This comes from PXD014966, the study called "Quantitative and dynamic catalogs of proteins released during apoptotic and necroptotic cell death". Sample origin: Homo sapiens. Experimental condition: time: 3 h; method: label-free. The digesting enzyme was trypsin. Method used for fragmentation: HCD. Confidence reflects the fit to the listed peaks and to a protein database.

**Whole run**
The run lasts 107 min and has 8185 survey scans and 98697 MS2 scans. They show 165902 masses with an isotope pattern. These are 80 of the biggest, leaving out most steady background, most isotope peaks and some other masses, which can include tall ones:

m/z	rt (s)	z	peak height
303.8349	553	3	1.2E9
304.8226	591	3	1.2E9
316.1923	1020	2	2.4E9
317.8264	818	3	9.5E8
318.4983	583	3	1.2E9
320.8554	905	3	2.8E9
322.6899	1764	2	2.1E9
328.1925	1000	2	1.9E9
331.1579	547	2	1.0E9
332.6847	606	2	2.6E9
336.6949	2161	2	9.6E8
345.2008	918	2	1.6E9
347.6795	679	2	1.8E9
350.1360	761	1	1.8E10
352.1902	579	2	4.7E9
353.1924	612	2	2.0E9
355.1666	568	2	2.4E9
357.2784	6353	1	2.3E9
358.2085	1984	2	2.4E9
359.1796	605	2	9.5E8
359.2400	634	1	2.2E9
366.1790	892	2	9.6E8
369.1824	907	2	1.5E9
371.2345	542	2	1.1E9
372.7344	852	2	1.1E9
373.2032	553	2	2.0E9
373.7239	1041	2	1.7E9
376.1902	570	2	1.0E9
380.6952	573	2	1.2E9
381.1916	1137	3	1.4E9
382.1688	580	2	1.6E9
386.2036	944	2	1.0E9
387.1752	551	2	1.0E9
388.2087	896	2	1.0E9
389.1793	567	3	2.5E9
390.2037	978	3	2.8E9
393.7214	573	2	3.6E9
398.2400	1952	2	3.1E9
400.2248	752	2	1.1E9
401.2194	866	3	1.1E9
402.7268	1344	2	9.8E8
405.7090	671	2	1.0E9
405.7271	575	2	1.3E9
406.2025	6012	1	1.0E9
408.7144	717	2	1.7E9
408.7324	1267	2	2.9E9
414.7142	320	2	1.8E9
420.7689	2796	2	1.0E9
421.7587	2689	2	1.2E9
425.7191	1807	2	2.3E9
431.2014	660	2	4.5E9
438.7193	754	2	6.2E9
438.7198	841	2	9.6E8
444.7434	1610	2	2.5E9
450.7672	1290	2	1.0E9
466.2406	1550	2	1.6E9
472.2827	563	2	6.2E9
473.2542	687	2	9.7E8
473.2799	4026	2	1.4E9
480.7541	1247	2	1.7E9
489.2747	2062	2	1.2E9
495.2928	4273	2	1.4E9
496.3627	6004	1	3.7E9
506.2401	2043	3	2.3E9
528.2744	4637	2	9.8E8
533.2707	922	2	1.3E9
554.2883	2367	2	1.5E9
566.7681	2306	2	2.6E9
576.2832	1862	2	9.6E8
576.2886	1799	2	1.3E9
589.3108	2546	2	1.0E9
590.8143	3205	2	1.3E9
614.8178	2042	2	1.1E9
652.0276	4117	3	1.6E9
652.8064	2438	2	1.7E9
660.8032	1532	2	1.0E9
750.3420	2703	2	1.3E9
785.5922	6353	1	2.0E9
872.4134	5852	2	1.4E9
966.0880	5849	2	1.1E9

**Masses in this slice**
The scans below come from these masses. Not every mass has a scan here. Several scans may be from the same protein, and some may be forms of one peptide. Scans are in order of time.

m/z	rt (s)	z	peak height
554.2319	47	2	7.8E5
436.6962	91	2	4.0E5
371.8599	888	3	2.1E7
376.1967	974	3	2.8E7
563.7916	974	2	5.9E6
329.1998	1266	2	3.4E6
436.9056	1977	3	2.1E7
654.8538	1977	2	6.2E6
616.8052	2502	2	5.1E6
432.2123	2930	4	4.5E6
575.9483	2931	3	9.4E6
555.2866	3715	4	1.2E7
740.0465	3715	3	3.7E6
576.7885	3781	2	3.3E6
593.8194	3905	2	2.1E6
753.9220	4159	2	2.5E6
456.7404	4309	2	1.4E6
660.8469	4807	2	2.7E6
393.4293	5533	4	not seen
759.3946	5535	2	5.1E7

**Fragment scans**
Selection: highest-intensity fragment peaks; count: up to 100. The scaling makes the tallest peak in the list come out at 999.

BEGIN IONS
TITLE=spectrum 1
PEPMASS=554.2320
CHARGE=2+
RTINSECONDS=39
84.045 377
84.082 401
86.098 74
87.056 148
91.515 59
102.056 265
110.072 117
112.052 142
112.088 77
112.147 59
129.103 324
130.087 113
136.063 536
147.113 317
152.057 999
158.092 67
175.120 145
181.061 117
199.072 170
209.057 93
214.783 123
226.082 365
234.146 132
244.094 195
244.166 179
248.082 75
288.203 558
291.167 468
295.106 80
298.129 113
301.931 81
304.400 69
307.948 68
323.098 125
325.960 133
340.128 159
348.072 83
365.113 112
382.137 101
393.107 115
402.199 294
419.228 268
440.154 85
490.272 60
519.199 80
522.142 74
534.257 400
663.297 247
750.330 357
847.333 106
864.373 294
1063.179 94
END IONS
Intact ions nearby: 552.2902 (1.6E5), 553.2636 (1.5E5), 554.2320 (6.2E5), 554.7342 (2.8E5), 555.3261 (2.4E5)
Proposed peptides:
1) ENNSEDQGSK	confident
From: Protein PRRC2C (PRRC2C, Q9Y520)
Fragment annotation:
mz,ion
291.167,y3
84.082,imm K-NH3
534.257,y5
84.045,imm E-H2O
226.082,b2-H2O
750.330,y7
129.103,y1-H2O
147.113,y1
864.373,y8
402.199,y4-NH3
419.228,y4
102.056,a1
663.297,y6
244.094,b2
340.128,b3-H2O
87.056,imm N
234.146,y2
130.087,y1-NH3

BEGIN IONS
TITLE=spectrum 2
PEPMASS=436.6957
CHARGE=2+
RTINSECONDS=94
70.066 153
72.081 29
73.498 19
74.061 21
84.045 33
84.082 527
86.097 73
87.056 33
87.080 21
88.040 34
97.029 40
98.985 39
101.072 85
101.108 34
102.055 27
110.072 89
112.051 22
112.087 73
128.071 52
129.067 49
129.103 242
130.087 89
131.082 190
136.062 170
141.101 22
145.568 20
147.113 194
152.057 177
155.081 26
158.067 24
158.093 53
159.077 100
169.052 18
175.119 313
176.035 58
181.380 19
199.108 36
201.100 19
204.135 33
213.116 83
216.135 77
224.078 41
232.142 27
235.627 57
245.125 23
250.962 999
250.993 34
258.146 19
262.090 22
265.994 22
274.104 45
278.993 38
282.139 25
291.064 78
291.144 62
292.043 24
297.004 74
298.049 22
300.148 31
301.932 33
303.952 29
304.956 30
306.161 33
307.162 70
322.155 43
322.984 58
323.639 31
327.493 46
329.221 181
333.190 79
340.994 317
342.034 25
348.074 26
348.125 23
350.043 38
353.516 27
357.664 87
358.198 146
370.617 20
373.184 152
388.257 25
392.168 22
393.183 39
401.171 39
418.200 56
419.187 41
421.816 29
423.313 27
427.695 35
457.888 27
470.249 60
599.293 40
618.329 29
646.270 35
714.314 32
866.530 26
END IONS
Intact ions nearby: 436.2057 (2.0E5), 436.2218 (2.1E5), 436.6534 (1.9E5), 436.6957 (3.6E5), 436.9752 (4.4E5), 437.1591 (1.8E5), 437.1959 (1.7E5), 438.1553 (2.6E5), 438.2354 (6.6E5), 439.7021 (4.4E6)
Proposed peptides:
1) SADEHTGR	confident
From: Protein adenylyltransferase SelO, mitochondrial (SELENOO, Q9BVL4)
Fragment annotation:
mz,ion
175.119,y1
131.082,a2
159.077,b2
110.072,imm H
357.664,y6²⁺
333.190,y3
112.087,imm R-NH3
291.144,y5-H2O²⁺
470.249,y4
235.627,y4²⁺
158.093,y1-NH3
274.104,b3
599.293,y5
393.183,y7²⁺
427.695,precursor-H2O²⁺
88.040,imm D
84.045,imm E-H2O
714.314,y6
300.148,y5²⁺
102.055,imm E
232.142,y2
74.061,imm T

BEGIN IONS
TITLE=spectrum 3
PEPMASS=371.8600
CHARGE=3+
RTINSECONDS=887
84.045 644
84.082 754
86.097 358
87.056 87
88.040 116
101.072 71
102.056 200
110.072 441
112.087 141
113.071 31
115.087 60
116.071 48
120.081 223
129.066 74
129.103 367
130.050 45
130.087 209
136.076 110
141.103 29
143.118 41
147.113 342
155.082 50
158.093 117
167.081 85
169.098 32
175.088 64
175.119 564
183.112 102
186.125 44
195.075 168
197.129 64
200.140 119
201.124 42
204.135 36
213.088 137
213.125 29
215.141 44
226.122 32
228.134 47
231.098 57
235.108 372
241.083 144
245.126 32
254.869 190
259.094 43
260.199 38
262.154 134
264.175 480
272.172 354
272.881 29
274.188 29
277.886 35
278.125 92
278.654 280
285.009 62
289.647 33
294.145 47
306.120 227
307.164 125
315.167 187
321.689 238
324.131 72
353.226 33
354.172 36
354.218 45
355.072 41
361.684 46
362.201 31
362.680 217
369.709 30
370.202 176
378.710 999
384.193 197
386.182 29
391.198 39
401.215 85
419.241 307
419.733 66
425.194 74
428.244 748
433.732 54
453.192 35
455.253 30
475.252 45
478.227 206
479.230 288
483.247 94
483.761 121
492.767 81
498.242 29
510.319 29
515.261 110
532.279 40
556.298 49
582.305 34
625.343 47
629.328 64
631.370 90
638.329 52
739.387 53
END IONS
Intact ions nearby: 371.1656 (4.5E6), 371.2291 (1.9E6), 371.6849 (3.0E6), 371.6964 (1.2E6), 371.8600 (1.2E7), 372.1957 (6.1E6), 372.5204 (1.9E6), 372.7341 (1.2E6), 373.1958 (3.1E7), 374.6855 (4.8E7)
Proposed peptides:
1) EEVNDRPVR	confident
From: Protein PRRC2C (PRRC2C, Q9Y520)
Fragment annotation:
mz,ion
378.710,y6²⁺
428.244,y7²⁺
84.045,imm E-H2O
175.119,y1
264.175,y4²⁺
419.241,y7-H2O²⁺
321.689,y5²⁺
102.056,a1
241.083,b2-H2O
112.087,imm R-NH3
483.761,y8-H2O²⁺
158.093,y1-NH3
88.040,imm D
87.056,imm N
492.767,y8²⁺
419.733,y7-NH3²⁺
231.098,a2
739.387,y6-NH3
625.343,y5-NH3
354.218,y3-NH3
186.125,y3²⁺
259.094,b2
369.709,y6-H2O²⁺
386.182,int. NDR
510.319,y4-NH3
274.188,y2

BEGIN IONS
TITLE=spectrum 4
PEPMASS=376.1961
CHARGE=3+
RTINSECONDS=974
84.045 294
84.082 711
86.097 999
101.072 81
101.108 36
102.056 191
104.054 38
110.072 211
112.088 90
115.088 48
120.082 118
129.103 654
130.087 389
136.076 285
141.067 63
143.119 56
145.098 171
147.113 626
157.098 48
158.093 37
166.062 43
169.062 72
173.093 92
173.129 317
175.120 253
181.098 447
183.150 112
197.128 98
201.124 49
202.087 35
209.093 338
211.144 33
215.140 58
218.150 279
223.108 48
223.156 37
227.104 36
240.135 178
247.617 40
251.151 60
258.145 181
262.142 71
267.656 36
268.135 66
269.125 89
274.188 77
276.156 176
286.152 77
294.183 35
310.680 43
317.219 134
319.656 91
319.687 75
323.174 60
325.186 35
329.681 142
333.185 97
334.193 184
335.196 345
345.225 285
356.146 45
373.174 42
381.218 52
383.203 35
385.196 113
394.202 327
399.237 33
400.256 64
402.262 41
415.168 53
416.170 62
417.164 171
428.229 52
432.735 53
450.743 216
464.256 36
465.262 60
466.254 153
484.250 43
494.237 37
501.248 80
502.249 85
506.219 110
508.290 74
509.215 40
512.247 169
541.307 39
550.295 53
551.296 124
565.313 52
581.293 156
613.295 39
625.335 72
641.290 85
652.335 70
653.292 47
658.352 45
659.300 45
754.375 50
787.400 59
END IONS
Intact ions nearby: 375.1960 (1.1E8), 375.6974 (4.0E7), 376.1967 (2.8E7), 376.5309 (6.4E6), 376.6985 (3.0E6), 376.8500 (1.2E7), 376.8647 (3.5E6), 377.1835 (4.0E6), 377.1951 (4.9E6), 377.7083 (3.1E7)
Proposed peptides:
1) EPIERPEEK	confident
From: Protein PRRC2C (PRRC2C, Q9Y520)
Fragment annotation:
mz,ion
86.097,imm L/I
84.082,imm K-NH3
129.103,y1-H2O
147.113,y1
130.087,y1-NH3
209.093,b2-H2O
394.202,y6²⁺
84.045,imm E-H2O
450.743,y7²⁺
102.056,a1
258.145,y2-H2O
276.156,y2
512.247,int. ERPE
329.681,y5²⁺
385.196,y6-H2O²⁺
333.185,y8³⁺
112.088,imm R-NH3
502.249,y4
625.335,b5
787.400,y6
658.352,y5
356.146,int. PEE
101.108,imm K
227.104,b2
383.203,int. ERP
399.237,int. IER

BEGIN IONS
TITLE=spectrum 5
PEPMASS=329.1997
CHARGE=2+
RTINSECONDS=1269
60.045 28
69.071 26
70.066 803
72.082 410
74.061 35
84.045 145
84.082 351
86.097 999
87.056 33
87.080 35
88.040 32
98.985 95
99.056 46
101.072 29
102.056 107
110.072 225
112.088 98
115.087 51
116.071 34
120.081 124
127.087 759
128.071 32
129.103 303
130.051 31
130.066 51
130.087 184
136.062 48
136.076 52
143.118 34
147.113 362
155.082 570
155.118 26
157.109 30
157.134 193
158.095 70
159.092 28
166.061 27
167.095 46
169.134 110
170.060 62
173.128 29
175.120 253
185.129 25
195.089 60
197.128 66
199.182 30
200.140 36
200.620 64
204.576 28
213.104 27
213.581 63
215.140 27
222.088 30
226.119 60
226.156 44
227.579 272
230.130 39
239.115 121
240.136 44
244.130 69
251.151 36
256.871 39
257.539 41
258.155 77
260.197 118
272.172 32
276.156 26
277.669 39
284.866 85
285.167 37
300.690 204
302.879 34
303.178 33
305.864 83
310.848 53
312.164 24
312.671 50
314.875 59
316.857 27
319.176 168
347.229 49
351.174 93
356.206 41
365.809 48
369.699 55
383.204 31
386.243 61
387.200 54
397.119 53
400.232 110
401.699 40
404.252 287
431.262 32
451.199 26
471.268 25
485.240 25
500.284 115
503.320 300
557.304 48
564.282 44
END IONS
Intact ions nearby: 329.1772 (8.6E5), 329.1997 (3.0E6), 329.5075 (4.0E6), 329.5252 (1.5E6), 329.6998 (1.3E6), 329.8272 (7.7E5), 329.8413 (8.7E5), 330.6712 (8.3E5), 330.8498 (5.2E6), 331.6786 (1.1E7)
Proposed peptides:
1) GPVGSLK	confident
From: Ubiquitin carboxyl-terminal hydrolase 47 (USP47, Q96K76)
Fragment annotation:
mz,ion
86.097,imm L/I
70.066,imm P
127.087,a2
155.082,b2
72.082,imm V
147.113,y1
84.082,imm K-NH3
129.103,y1-H2O
503.320,y5
404.252,y4
300.690,y6²⁺
130.087,y1-NH3
260.197,y2
169.134,int. PV-CO
244.130,int. VGS
197.128,int. PV
386.243,y4-H2O
226.119,int. VGS-H2O
347.229,y3
226.156,a3
60.045,imm S

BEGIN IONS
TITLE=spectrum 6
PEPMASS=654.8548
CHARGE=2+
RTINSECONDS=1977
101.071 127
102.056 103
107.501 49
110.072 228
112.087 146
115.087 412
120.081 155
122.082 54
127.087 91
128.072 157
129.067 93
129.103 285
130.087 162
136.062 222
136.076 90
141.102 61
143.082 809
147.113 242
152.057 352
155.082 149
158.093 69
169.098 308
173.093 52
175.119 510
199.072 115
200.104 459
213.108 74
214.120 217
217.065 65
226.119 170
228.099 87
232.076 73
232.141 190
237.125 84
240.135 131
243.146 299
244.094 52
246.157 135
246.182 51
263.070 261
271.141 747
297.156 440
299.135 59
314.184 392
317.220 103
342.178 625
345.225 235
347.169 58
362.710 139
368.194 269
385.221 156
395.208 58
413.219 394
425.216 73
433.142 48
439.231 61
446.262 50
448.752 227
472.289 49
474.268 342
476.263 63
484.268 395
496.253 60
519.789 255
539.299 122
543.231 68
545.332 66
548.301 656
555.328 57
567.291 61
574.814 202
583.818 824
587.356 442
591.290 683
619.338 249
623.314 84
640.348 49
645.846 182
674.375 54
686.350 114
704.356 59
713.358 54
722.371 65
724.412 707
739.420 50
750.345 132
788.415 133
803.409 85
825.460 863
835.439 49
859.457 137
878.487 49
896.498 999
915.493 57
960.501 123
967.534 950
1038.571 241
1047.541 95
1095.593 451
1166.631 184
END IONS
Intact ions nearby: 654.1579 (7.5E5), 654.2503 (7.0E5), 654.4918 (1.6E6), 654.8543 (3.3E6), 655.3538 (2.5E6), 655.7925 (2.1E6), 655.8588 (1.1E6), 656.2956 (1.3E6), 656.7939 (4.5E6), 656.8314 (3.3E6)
Proposed peptides:
1) AAAGAAATHLEVAR	confident
From: GPI-anchor transamidase component PIGS (PIGS, Q96S52)
Fragment annotation:
mz,ion
896.498,y8
967.534,y9
825.460,y7
583.818,y12²⁺
143.082,b2
271.141,b4
724.412,y6
548.301,y11²⁺
342.178,b5
175.119,y1
200.104,int. AAG
1095.593,y11
587.356,y5
115.087,a2
484.268,y9²⁺
413.219,b6
314.184,a5
474.268,y4
243.146,a4
519.789,y10²⁺
619.338,y13²⁺
1038.571,y10
345.225,y3
110.072,imm H
448.752,y8²⁺
214.120,b3
574.814,y12-H2O²⁺
1166.631,y12
645.846,precursor-H2O²⁺
385.221,a6
155.082,int. AT-H2O
112.087,imm R-NH3
246.157,y2
101.071,int. AG-CO
539.299,y11-H2O²⁺
102.056,imm E
129.067,int. AG
158.093,y1-NH3
567.291,b8-H2O
704.356,b9-H2O
395.208,b6-H2O
173.093,int. AT
835.439,b10
878.487,y8-H2O
Probably mixed in: M[+15.9949]DSTANEVEAVK/2 at m/z 655.30, with y1 147.113, y2 246.182, b2 263.070, y3 317.220, y4 446.262, y5 545.332, y6 674.375, y7 788.415, y8 859.457, y9 960.501, y10 1047.541

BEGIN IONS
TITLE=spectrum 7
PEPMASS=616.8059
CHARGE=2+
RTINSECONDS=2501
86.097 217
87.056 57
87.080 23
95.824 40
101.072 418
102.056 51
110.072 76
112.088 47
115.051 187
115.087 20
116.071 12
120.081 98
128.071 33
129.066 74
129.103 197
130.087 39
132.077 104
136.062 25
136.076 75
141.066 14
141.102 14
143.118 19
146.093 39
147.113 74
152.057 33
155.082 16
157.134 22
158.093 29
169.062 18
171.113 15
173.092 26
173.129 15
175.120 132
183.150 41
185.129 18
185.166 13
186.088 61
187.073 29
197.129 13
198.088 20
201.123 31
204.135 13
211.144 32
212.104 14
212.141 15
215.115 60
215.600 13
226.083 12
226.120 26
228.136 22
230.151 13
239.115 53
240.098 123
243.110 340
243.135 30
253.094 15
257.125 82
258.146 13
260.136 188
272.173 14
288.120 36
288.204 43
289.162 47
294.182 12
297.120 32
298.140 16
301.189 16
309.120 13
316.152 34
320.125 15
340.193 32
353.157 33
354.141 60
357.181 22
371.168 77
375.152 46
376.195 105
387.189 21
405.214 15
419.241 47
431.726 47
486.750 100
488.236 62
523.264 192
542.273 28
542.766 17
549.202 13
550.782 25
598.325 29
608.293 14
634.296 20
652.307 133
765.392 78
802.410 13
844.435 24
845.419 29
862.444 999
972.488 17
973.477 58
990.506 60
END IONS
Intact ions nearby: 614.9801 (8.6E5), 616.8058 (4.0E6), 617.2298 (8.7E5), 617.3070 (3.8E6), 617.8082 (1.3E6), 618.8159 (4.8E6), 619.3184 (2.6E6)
Proposed peptides:
1) GGQQPLEFSGGR	confident
From: CCAAT/enhancer-binding protein epsilon (CEBPE, Q15744)
Fragment annotation:
mz,ion
862.444,y8
101.072,imm Q
243.110,b3
86.097,imm L/I
523.264,y5
115.051,b2
652.307,y6
175.120,y1
376.195,y4
486.750,y9-H2O²⁺
120.081,imm F
257.125,int. QQ
765.392,y7
371.168,b4
186.088,int. GQ
215.115,a3
990.506,y9
354.141,b4-NH3
973.477,y9-NH3
87.056,a2
102.056,imm E
431.726,y8²⁺
289.162,y3
112.088,imm R-NH3
183.150,int. PL-CO
353.157,b4-H2O
211.144,int. PL
243.135,int. LE
845.419,y8-NH3
158.093,y1-NH3
226.120,int. QP
550.782,y10-H2O²⁺
844.435,y8-H2O
634.296,y6-H2O
972.488,y9-H2O
608.293,precursor-NH3²⁺
226.083,b3-NH3

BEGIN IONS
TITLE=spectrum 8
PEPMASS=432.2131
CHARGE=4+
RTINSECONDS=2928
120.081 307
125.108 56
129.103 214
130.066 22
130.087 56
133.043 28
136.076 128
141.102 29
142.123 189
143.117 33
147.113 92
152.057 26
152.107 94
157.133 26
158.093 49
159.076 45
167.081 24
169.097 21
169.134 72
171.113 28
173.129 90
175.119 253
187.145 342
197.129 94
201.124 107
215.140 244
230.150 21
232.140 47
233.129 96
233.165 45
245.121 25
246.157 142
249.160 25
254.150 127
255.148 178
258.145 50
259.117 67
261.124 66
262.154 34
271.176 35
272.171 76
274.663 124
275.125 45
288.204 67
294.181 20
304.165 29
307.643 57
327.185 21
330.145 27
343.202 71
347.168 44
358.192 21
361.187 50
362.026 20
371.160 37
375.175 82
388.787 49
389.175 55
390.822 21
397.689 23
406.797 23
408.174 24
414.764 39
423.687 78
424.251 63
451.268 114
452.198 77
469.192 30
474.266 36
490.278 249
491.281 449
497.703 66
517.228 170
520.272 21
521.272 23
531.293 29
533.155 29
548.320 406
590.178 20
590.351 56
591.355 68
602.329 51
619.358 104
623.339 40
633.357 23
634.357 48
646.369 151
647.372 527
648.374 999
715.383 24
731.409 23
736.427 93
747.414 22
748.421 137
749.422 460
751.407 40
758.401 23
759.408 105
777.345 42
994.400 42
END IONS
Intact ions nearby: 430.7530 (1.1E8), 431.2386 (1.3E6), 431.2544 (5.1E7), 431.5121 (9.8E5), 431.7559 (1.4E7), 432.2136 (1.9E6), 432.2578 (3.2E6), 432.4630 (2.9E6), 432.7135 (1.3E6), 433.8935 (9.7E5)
Proposed peptides:
1) HHNQPYC[+57.0215]GIAPYIR	confident
From: U1 small nuclear ribonucleoprotein 70 kDa (SNRNP70, P08621)
Fragment annotation:
mz,ion
548.320,y4
175.119,y1
517.228,b4
136.076,imm Y
274.663,y4²⁺
451.268,y3
619.358,y5
288.204,y2
259.117,b4²⁺
497.703,b8²⁺
307.643,b5²⁺
602.329,y5-NH3
158.093,y1-NH3
275.125,b2
777.345,b6
994.400,b8
371.160,b3-H2O
271.176,y2-NH3
469.192,b7²⁺
531.293,y4-NH3
133.043,imm C(cam)

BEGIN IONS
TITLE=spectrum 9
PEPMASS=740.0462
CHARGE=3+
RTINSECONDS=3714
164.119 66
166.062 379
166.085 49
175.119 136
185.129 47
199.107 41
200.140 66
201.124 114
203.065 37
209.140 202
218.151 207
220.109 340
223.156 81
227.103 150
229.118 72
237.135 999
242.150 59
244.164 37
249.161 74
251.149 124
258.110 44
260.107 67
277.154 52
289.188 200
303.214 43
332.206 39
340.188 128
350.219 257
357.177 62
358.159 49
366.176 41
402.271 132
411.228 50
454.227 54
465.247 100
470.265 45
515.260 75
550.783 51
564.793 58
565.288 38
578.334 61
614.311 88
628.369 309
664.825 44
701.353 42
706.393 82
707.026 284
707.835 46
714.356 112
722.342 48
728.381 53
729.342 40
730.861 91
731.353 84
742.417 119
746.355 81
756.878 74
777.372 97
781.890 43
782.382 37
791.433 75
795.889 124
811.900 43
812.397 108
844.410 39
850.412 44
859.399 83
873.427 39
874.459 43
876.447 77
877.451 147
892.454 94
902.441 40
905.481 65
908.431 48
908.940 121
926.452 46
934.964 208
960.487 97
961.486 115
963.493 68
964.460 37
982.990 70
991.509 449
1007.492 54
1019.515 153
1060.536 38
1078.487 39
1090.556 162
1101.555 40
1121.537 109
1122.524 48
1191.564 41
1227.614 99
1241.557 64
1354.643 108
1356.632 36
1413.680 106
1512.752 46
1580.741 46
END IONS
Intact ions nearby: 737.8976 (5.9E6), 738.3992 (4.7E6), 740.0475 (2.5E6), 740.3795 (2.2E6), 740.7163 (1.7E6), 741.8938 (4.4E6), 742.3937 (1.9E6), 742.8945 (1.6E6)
Proposed peptides:
1) VHLDIQVGEHANNYPEIAAK	confident
From: Transmembrane emp24 domain-containing protein 4 (TMED4, Q7Z7H5)
Fragment annotation:
mz,ion
237.135,b2
628.369,y6
707.026,y19³⁺
350.219,b3
934.964,y17²⁺
218.151,y2
209.140,a2
289.188,y3
1090.556,y10
1019.515,y9
227.103,int. PE
877.451,y16²⁺
402.271,y4
340.188,int. PEI
795.889,b14²⁺
251.149,int. HL
908.940,b16²⁺
201.124,y2-NH3
714.356,b13²⁺
812.397,y15-NH3²⁺
1413.680,y13
465.247,b4
1227.614,y11
614.311,y11²⁺
706.393,b6
223.156,int. HL-CO
791.433,y7
756.878,y14²⁺
229.118,int. LD
982.990,y18-NH3²⁺
200.140,y2-H2O
905.481,y8
357.177,int. DIQ
578.334,b5
242.150,int. IQ
564.793,b10²⁺
411.228,int. PEIA
185.129,int. IA
1512.752,y14
926.452,y17-NH3²⁺
470.265,int. LDIQ
811.900,y15-H2O²⁺
366.176,int. HLD
199.107,int. PE-CO
332.206,b3-H2O
844.410,b15²⁺

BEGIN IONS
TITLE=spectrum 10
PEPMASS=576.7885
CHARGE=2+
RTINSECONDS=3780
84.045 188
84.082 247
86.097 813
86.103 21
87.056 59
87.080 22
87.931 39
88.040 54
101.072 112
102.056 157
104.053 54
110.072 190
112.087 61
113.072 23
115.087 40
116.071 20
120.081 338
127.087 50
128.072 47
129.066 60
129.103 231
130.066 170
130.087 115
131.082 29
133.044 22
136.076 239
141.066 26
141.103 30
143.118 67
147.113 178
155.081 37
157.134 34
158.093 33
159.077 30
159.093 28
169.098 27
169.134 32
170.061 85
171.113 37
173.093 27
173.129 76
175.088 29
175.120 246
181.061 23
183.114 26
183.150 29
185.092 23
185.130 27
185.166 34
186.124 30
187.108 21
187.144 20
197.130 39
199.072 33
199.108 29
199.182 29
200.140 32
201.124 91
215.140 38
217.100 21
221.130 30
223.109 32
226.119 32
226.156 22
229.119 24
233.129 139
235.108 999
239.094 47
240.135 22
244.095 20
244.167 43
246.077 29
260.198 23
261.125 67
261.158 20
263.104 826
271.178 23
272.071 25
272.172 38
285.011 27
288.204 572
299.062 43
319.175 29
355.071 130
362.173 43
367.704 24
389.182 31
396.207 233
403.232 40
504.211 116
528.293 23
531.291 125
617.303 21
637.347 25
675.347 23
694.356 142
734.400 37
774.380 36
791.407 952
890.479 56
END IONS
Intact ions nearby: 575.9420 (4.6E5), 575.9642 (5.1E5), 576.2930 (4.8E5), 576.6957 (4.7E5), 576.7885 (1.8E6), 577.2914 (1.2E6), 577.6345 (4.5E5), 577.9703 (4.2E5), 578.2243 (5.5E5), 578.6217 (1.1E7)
Proposed peptides:
1) DFVPYQDIR	confident
From: Peptidyl-prolyl cis-trans isomerase-like 4 (PPIL4, Q8WUA2)
Fragment annotation:
mz,ion
235.108,a2
791.407,y6
263.104,b2
86.097,imm L/I
288.204,y2
120.081,imm F
175.120,y1
136.076,imm Y
396.207,y6²⁺
84.045,imm Q-NH3
694.356,y5
233.129,int. PY-CO
531.291,y4
504.211,int. PYQD
101.072,imm Q
201.124,int. DI-CO
261.125,int. PY
112.087,imm R-NH3
890.479,y7
88.040,a1
362.173,b3
403.232,y3
197.130,int. VP
774.380,y6-NH3
158.093,y1-NH3
169.134,int. VP-CO
389.182,int. PYQ
229.119,int. DI
271.178,y2-NH3
244.095,int. QD

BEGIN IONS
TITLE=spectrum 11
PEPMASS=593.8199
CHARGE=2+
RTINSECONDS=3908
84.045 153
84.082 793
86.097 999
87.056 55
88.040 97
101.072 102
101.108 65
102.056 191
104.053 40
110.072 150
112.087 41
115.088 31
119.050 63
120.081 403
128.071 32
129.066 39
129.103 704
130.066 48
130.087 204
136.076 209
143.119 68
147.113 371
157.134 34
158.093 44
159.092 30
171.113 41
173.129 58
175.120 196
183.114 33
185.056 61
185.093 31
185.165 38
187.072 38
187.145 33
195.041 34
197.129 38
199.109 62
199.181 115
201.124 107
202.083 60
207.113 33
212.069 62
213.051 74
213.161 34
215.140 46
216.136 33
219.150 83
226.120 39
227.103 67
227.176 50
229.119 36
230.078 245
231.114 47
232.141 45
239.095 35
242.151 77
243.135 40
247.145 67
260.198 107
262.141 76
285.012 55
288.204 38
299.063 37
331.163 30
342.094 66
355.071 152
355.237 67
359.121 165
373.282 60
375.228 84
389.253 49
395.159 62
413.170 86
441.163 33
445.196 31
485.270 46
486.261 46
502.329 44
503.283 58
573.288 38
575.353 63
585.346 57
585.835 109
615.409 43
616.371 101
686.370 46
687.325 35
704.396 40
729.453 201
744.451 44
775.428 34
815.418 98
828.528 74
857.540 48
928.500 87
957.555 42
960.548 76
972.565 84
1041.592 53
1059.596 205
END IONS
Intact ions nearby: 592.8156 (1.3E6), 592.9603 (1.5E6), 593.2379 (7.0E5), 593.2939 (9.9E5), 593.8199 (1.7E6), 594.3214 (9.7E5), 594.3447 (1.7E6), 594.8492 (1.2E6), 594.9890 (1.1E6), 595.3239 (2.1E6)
Proposed peptides:
1) DNEVLLQIDK	confident
From: TBC1 domain family member 13 (TBC1D13, Q9NVG8)
Fragment annotation:
mz,ion
86.097,imm L/I
84.082,imm K-NH3
129.103,y1-H2O
147.113,y1
230.078,b2
130.087,y1-NH3
729.453,y6
102.056,imm E
359.121,b3
84.045,imm E-H2O
101.072,imm Q
616.371,y5
88.040,a1
375.228,y3
262.141,y2
213.051,b2-NH3
828.528,y7
355.237,int. LLQ
342.094,b3-NH3
101.108,imm K
212.069,b2-H2O
202.083,a2
503.283,y4
87.056,imm N
485.270,y4-H2O
486.261,y4-NH3
957.555,y8
441.163,b4-NH3
Probably mixed in: KSDLEIELLK/2 at m/z 594.35, with b2 216.136, y2 260.198, b3 331.163, y3 373.282, y4 502.329, b5 573.288, y5 615.409, b6 686.370, y6 744.451, b7 815.418, y7 857.540, b8 928.500, y8 972.565, b9 1041.592, y9 1059.596

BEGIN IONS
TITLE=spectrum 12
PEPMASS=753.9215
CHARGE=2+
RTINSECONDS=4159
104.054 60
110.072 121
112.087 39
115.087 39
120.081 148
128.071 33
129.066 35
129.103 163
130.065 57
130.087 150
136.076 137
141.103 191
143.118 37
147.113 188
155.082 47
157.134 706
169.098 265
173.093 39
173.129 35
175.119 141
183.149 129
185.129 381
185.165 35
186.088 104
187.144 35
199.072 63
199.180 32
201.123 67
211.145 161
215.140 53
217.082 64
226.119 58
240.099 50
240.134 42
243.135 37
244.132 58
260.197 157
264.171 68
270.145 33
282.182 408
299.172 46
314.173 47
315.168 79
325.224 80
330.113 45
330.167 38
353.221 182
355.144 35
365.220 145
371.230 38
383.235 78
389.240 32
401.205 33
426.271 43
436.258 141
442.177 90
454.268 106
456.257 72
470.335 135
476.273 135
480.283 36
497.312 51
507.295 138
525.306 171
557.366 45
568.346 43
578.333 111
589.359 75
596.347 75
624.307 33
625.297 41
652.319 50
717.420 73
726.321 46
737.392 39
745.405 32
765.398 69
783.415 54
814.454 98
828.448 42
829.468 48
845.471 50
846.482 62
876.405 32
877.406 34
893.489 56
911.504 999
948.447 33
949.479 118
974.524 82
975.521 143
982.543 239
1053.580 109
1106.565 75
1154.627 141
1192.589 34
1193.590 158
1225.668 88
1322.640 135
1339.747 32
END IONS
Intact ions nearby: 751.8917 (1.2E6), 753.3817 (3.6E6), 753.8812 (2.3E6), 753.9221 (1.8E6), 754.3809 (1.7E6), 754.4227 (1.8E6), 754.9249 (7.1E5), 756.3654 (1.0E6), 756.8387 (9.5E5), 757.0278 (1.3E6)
Proposed peptides:
1) APLATAAPPC[+57.0215]SPLLK	confident
From: CCAAT/enhancer-binding protein epsilon (CEBPE, Q15744)
Fragment annotation:
mz,ion
911.504,y8
282.182,b3
169.098,b2
982.543,y9
141.103,a2
147.113,y1
353.221,b4
525.306,b6
129.103,y1-H2O
211.145,int. PL
260.197,y2
130.087,y1-NH3
1154.627,y11
436.258,b5-H2O
507.295,b6-H2O
470.335,y4
183.149,int. PL-CO
578.333,b7-H2O
1053.580,y10
454.268,b5
814.454,y7
442.177,int. PPC[+57.0215]S
1225.668,y12
325.224,a4
315.168,int. ATAA
596.347,b7
456.257,y8²⁺
264.171,b3-H2O
226.119,int. ATA-H2O
244.132,int. ATA
893.489,y8-H2O
497.312,a6
155.082,int. AT-H2O
557.366,y5
568.346,a7
426.271,a5
240.134,int. AAP
173.093,int. AT
355.144,int. PPC[+57.0215]
745.405,precursor-NH3²⁺
Probably mixed in: AIESMEQQLSELK/2 at m/z 753.38, with b2 185.129, b3 314.173, y3 389.240, b4 401.205, y4 476.273, y5 589.359, y6 717.420, y7 845.471, y8 974.524, y10 1192.589

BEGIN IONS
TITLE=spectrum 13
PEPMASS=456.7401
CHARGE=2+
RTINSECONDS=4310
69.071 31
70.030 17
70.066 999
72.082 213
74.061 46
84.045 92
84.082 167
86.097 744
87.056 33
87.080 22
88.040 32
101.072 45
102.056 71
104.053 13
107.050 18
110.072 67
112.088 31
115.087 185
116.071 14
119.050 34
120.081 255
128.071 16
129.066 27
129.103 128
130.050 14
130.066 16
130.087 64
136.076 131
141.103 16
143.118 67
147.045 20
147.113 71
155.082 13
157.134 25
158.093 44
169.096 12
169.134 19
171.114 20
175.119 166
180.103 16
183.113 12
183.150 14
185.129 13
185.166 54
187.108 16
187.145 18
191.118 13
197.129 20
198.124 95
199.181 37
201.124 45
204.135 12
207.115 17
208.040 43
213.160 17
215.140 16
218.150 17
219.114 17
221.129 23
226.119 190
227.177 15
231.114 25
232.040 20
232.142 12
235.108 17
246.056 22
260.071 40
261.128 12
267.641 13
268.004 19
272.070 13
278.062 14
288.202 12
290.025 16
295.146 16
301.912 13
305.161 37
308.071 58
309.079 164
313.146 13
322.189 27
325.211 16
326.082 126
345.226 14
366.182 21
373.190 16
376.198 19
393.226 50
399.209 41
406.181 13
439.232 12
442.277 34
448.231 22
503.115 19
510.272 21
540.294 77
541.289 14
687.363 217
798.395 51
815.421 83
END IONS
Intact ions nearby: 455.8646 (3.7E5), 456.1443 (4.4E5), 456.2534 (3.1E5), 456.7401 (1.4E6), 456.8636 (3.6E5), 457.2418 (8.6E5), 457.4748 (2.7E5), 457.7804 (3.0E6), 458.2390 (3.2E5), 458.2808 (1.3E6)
Proposed peptides:
1) PQFFAFR	confident
From: TBC1 domain family member 13 (TBC1D13, Q9NVG8)
Fragment annotation:
mz,ion
70.066,imm P
120.081,imm F
687.363,y5
226.119,b2
175.119,y1
198.124,a2
84.045,imm Q-NH3
815.421,y6
540.294,y4
798.395,y6-NH3
393.226,y3
101.072,imm Q
158.093,y1-NH3
305.161,y2-NH3
112.088,imm R-NH3
322.189,y2
448.231,precursor-NH3²⁺
366.182,int. FFA
376.198,y3-NH3
373.190,b3

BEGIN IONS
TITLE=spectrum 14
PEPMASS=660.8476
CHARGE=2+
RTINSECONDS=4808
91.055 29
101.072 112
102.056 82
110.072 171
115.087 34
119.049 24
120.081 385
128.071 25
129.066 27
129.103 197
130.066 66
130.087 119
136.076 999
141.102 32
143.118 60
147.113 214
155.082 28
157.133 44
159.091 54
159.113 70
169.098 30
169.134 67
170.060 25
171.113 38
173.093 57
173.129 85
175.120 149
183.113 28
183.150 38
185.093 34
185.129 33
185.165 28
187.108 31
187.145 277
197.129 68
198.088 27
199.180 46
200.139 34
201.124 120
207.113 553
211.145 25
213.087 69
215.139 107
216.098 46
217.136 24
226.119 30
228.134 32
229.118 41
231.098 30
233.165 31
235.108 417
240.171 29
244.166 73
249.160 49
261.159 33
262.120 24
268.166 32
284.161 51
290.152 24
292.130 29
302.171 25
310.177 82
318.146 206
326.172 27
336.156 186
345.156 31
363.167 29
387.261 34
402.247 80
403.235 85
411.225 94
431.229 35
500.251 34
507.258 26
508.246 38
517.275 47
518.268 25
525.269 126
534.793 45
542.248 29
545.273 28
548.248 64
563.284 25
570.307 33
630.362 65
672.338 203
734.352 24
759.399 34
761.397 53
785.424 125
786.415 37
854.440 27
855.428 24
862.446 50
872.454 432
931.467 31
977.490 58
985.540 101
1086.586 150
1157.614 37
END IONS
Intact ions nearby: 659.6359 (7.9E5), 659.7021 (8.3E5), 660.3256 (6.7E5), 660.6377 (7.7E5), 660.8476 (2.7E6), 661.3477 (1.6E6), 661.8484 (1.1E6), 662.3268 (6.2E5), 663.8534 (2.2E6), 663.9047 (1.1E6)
Proposed peptides:
1) YATLSLFNTYK	confident
From: Protein PRRC2C (PRRC2C, Q9Y520)
Fragment annotation:
mz,ion
136.076,imm Y
207.113,a2
872.454,y7
235.108,b2
120.081,imm F
187.145,int. TL-CO
147.113,y1
318.146,b3-H2O
672.338,y5
129.103,y1-H2O
336.156,b3
1086.586,y9
525.269,y4
785.424,y6
201.124,int. LS
130.087,y1-NH3
215.139,int. TL
985.540,y8
411.225,y3
173.129,int. LS-CO
310.177,y2
197.129,int. TL-H2O
173.093,int. AT
284.161,int. TLS-H2O
216.098,int. NT
534.793,y9-H2O²⁺
508.246,y4-NH3
1157.614,y10
431.229,b4-H2O
570.307,y10-H2O²⁺
261.159,int. LF
233.165,int. LF-CO
345.156,int. FNT-H2O
363.167,int. FNT
155.082,int. AT-H2O
183.113,int. LS-H2O
854.440,y7-H2O
198.088,int. NT-H2O
507.258,y4-H2O
302.171,int. TLS
518.268,b5-H2O
262.120,int. FN
855.428,y7-NH3

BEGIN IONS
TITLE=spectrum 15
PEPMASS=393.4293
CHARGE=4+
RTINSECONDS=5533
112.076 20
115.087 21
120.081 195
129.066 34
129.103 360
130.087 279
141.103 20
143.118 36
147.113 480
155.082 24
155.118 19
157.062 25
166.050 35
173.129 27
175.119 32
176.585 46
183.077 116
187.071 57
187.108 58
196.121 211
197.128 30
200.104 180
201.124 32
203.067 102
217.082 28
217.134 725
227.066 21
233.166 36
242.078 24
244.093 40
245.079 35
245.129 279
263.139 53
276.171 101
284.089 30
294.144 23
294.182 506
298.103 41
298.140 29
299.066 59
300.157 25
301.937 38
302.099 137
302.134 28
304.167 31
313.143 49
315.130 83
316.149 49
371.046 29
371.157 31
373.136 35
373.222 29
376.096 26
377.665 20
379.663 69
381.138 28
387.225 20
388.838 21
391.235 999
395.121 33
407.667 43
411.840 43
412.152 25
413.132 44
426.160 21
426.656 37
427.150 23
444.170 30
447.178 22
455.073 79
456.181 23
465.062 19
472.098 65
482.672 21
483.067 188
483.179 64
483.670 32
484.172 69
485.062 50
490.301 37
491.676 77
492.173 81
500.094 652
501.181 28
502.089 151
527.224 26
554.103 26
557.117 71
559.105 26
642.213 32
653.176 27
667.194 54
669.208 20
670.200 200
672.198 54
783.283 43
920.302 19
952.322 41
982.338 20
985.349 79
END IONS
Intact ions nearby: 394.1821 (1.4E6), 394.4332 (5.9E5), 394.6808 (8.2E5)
Proposed peptides:
1) AQDEGLLSDVVPFK + an iron(III) ion in place of three protons (+52.911 Da) (site open)	fairly confident
From: Trifunctional enzyme subunit beta, mitochondrial (HADHB, P55084)
Fragment annotation:
mz,ion
391.235,y3
294.182,y2
147.113,y1
129.103,y1-H2O
130.087,y1-NH3
196.121,y3²⁺
120.081,imm F
483.067,int. QDE[+52.9115]G
200.104,b2
183.077,b2-NH3
276.171,y2-H2O
315.130,b3
667.194,b6
316.149,int. LSD
298.103,b3-NH3
490.301,y4
298.140,int. LSD-H2O
373.222,y3-H2O
302.134,int. SDV
554.103,b5
982.338,b9

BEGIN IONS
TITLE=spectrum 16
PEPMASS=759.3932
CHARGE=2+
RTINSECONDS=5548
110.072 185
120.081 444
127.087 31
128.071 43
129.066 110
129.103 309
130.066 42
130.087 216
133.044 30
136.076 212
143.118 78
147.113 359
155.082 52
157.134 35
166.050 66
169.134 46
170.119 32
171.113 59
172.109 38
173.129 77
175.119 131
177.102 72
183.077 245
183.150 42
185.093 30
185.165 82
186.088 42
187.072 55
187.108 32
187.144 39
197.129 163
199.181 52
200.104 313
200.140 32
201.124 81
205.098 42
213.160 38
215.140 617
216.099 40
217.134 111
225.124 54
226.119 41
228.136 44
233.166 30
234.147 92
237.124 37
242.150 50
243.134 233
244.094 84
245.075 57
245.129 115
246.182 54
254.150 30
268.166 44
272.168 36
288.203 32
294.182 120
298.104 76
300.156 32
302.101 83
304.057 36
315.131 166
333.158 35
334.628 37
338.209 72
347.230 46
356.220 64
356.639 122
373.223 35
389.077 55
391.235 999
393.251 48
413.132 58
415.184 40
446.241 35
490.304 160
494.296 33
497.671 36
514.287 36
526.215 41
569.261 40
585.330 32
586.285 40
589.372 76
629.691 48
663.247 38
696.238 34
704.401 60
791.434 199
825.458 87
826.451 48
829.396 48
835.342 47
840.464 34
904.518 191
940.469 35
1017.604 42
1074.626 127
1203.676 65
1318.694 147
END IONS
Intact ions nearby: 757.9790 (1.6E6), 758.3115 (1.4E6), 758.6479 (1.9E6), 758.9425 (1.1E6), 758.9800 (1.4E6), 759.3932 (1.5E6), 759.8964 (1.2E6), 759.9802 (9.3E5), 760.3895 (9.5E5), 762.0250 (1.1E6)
Relative to scan 15, this peptide measures about 52.92 Da lighter. Shared peaks include scan 15's b2, b3, y1, y2, y3 and y4.
Proposed peptides:
1) AQDEGLLSDVVPFK	confident
From: Trifunctional enzyme subunit beta, mitochondrial (HADHB, P55084)
Fragment annotation:
mz,ion
391.235,y3
120.081,imm F
147.113,y1
200.104,b2
129.103,y1-H2O
183.077,b2-NH3
130.087,y1-NH3
791.434,y7
904.518,y8
315.131,b3
197.129,int. VP
490.304,y4
1318.694,y12
1074.626,y10
294.182,y2
245.129,int. PF
217.134,int. PF-CO
244.094,int. QD
302.101,int. DEG
201.124,int. LS
143.118,int. GL-CO
173.129,int. LS-CO
298.104,b3-NH3
589.372,y5
1203.676,y11
704.401,y6
171.113,int. GL
187.072,int. EG
169.134,int. VP-CO
1017.604,y9
415.184,int. DEGL
216.099,int. QD-CO
172.109,a2
373.223,y3-H2O
300.156,int. EGL

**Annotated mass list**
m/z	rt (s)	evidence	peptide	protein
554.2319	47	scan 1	ENNSEDQGSK	PRRC2C
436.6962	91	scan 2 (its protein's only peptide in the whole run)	SADEHTGR	SELENOO (rests on one peptide)
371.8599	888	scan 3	EEVNDRPVR	PRRC2C
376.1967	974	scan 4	EPIERPEEK	PRRC2C
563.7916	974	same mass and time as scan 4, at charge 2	EPIERPEEK	PRRC2C
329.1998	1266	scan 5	GPVGSLK	USP47
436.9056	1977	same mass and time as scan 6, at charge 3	AAAGAAATHLEVAR	PIGS
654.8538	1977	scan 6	AAAGAAATHLEVAR	PIGS
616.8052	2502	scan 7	GGQQPLEFSGGR	CEBPE
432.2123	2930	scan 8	HHNQPYC[+57.0215]GIAPYIR	SNRNP70
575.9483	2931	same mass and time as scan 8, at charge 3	HHNQPYC[+57.0215]GIAPYIR	SNRNP70
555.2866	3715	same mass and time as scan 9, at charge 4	VHLDIQVGEHANNYPEIAAK	TMED4
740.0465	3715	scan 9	VHLDIQVGEHANNYPEIAAK	TMED4
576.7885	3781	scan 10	DFVPYQDIR	PPIL4
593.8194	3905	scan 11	DNEVLLQIDK	TBC1D13
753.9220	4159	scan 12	APLATAAPPC[+57.0215]SPLLK	CEBPE
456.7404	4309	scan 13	PQFFAFR	TBC1D13
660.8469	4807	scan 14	YATLSLFNTYK	PRRC2C
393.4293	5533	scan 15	AQDEGLLSDVVPFK and an iron(III) ion in place of three protons (+52.911 Da), position not fixed by the fragments	HADHB
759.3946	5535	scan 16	AQDEGLLSDVVPFK	HADHB

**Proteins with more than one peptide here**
- Scans 1, 3, 4 and 14: 4 peptides of Protein PRRC2C (PRRC2C, Q9Y520). These scans cover residues 17-27, 347-356, 958-966 and 1003-1011 of its 2896 residues.
- Scans 7 and 12: 2 peptides of CCAAT/enhancer-binding protein epsilon (CEBPE, Q15744). These scans cover residues 13-24 and 171-185 of its 281 residues.
- Scans 11 and 13: 2 peptides of TBC1 domain family member 13 (TBC1D13, Q9NVG8). These scans cover residues 116-125 and 313-319 of its 400 residues.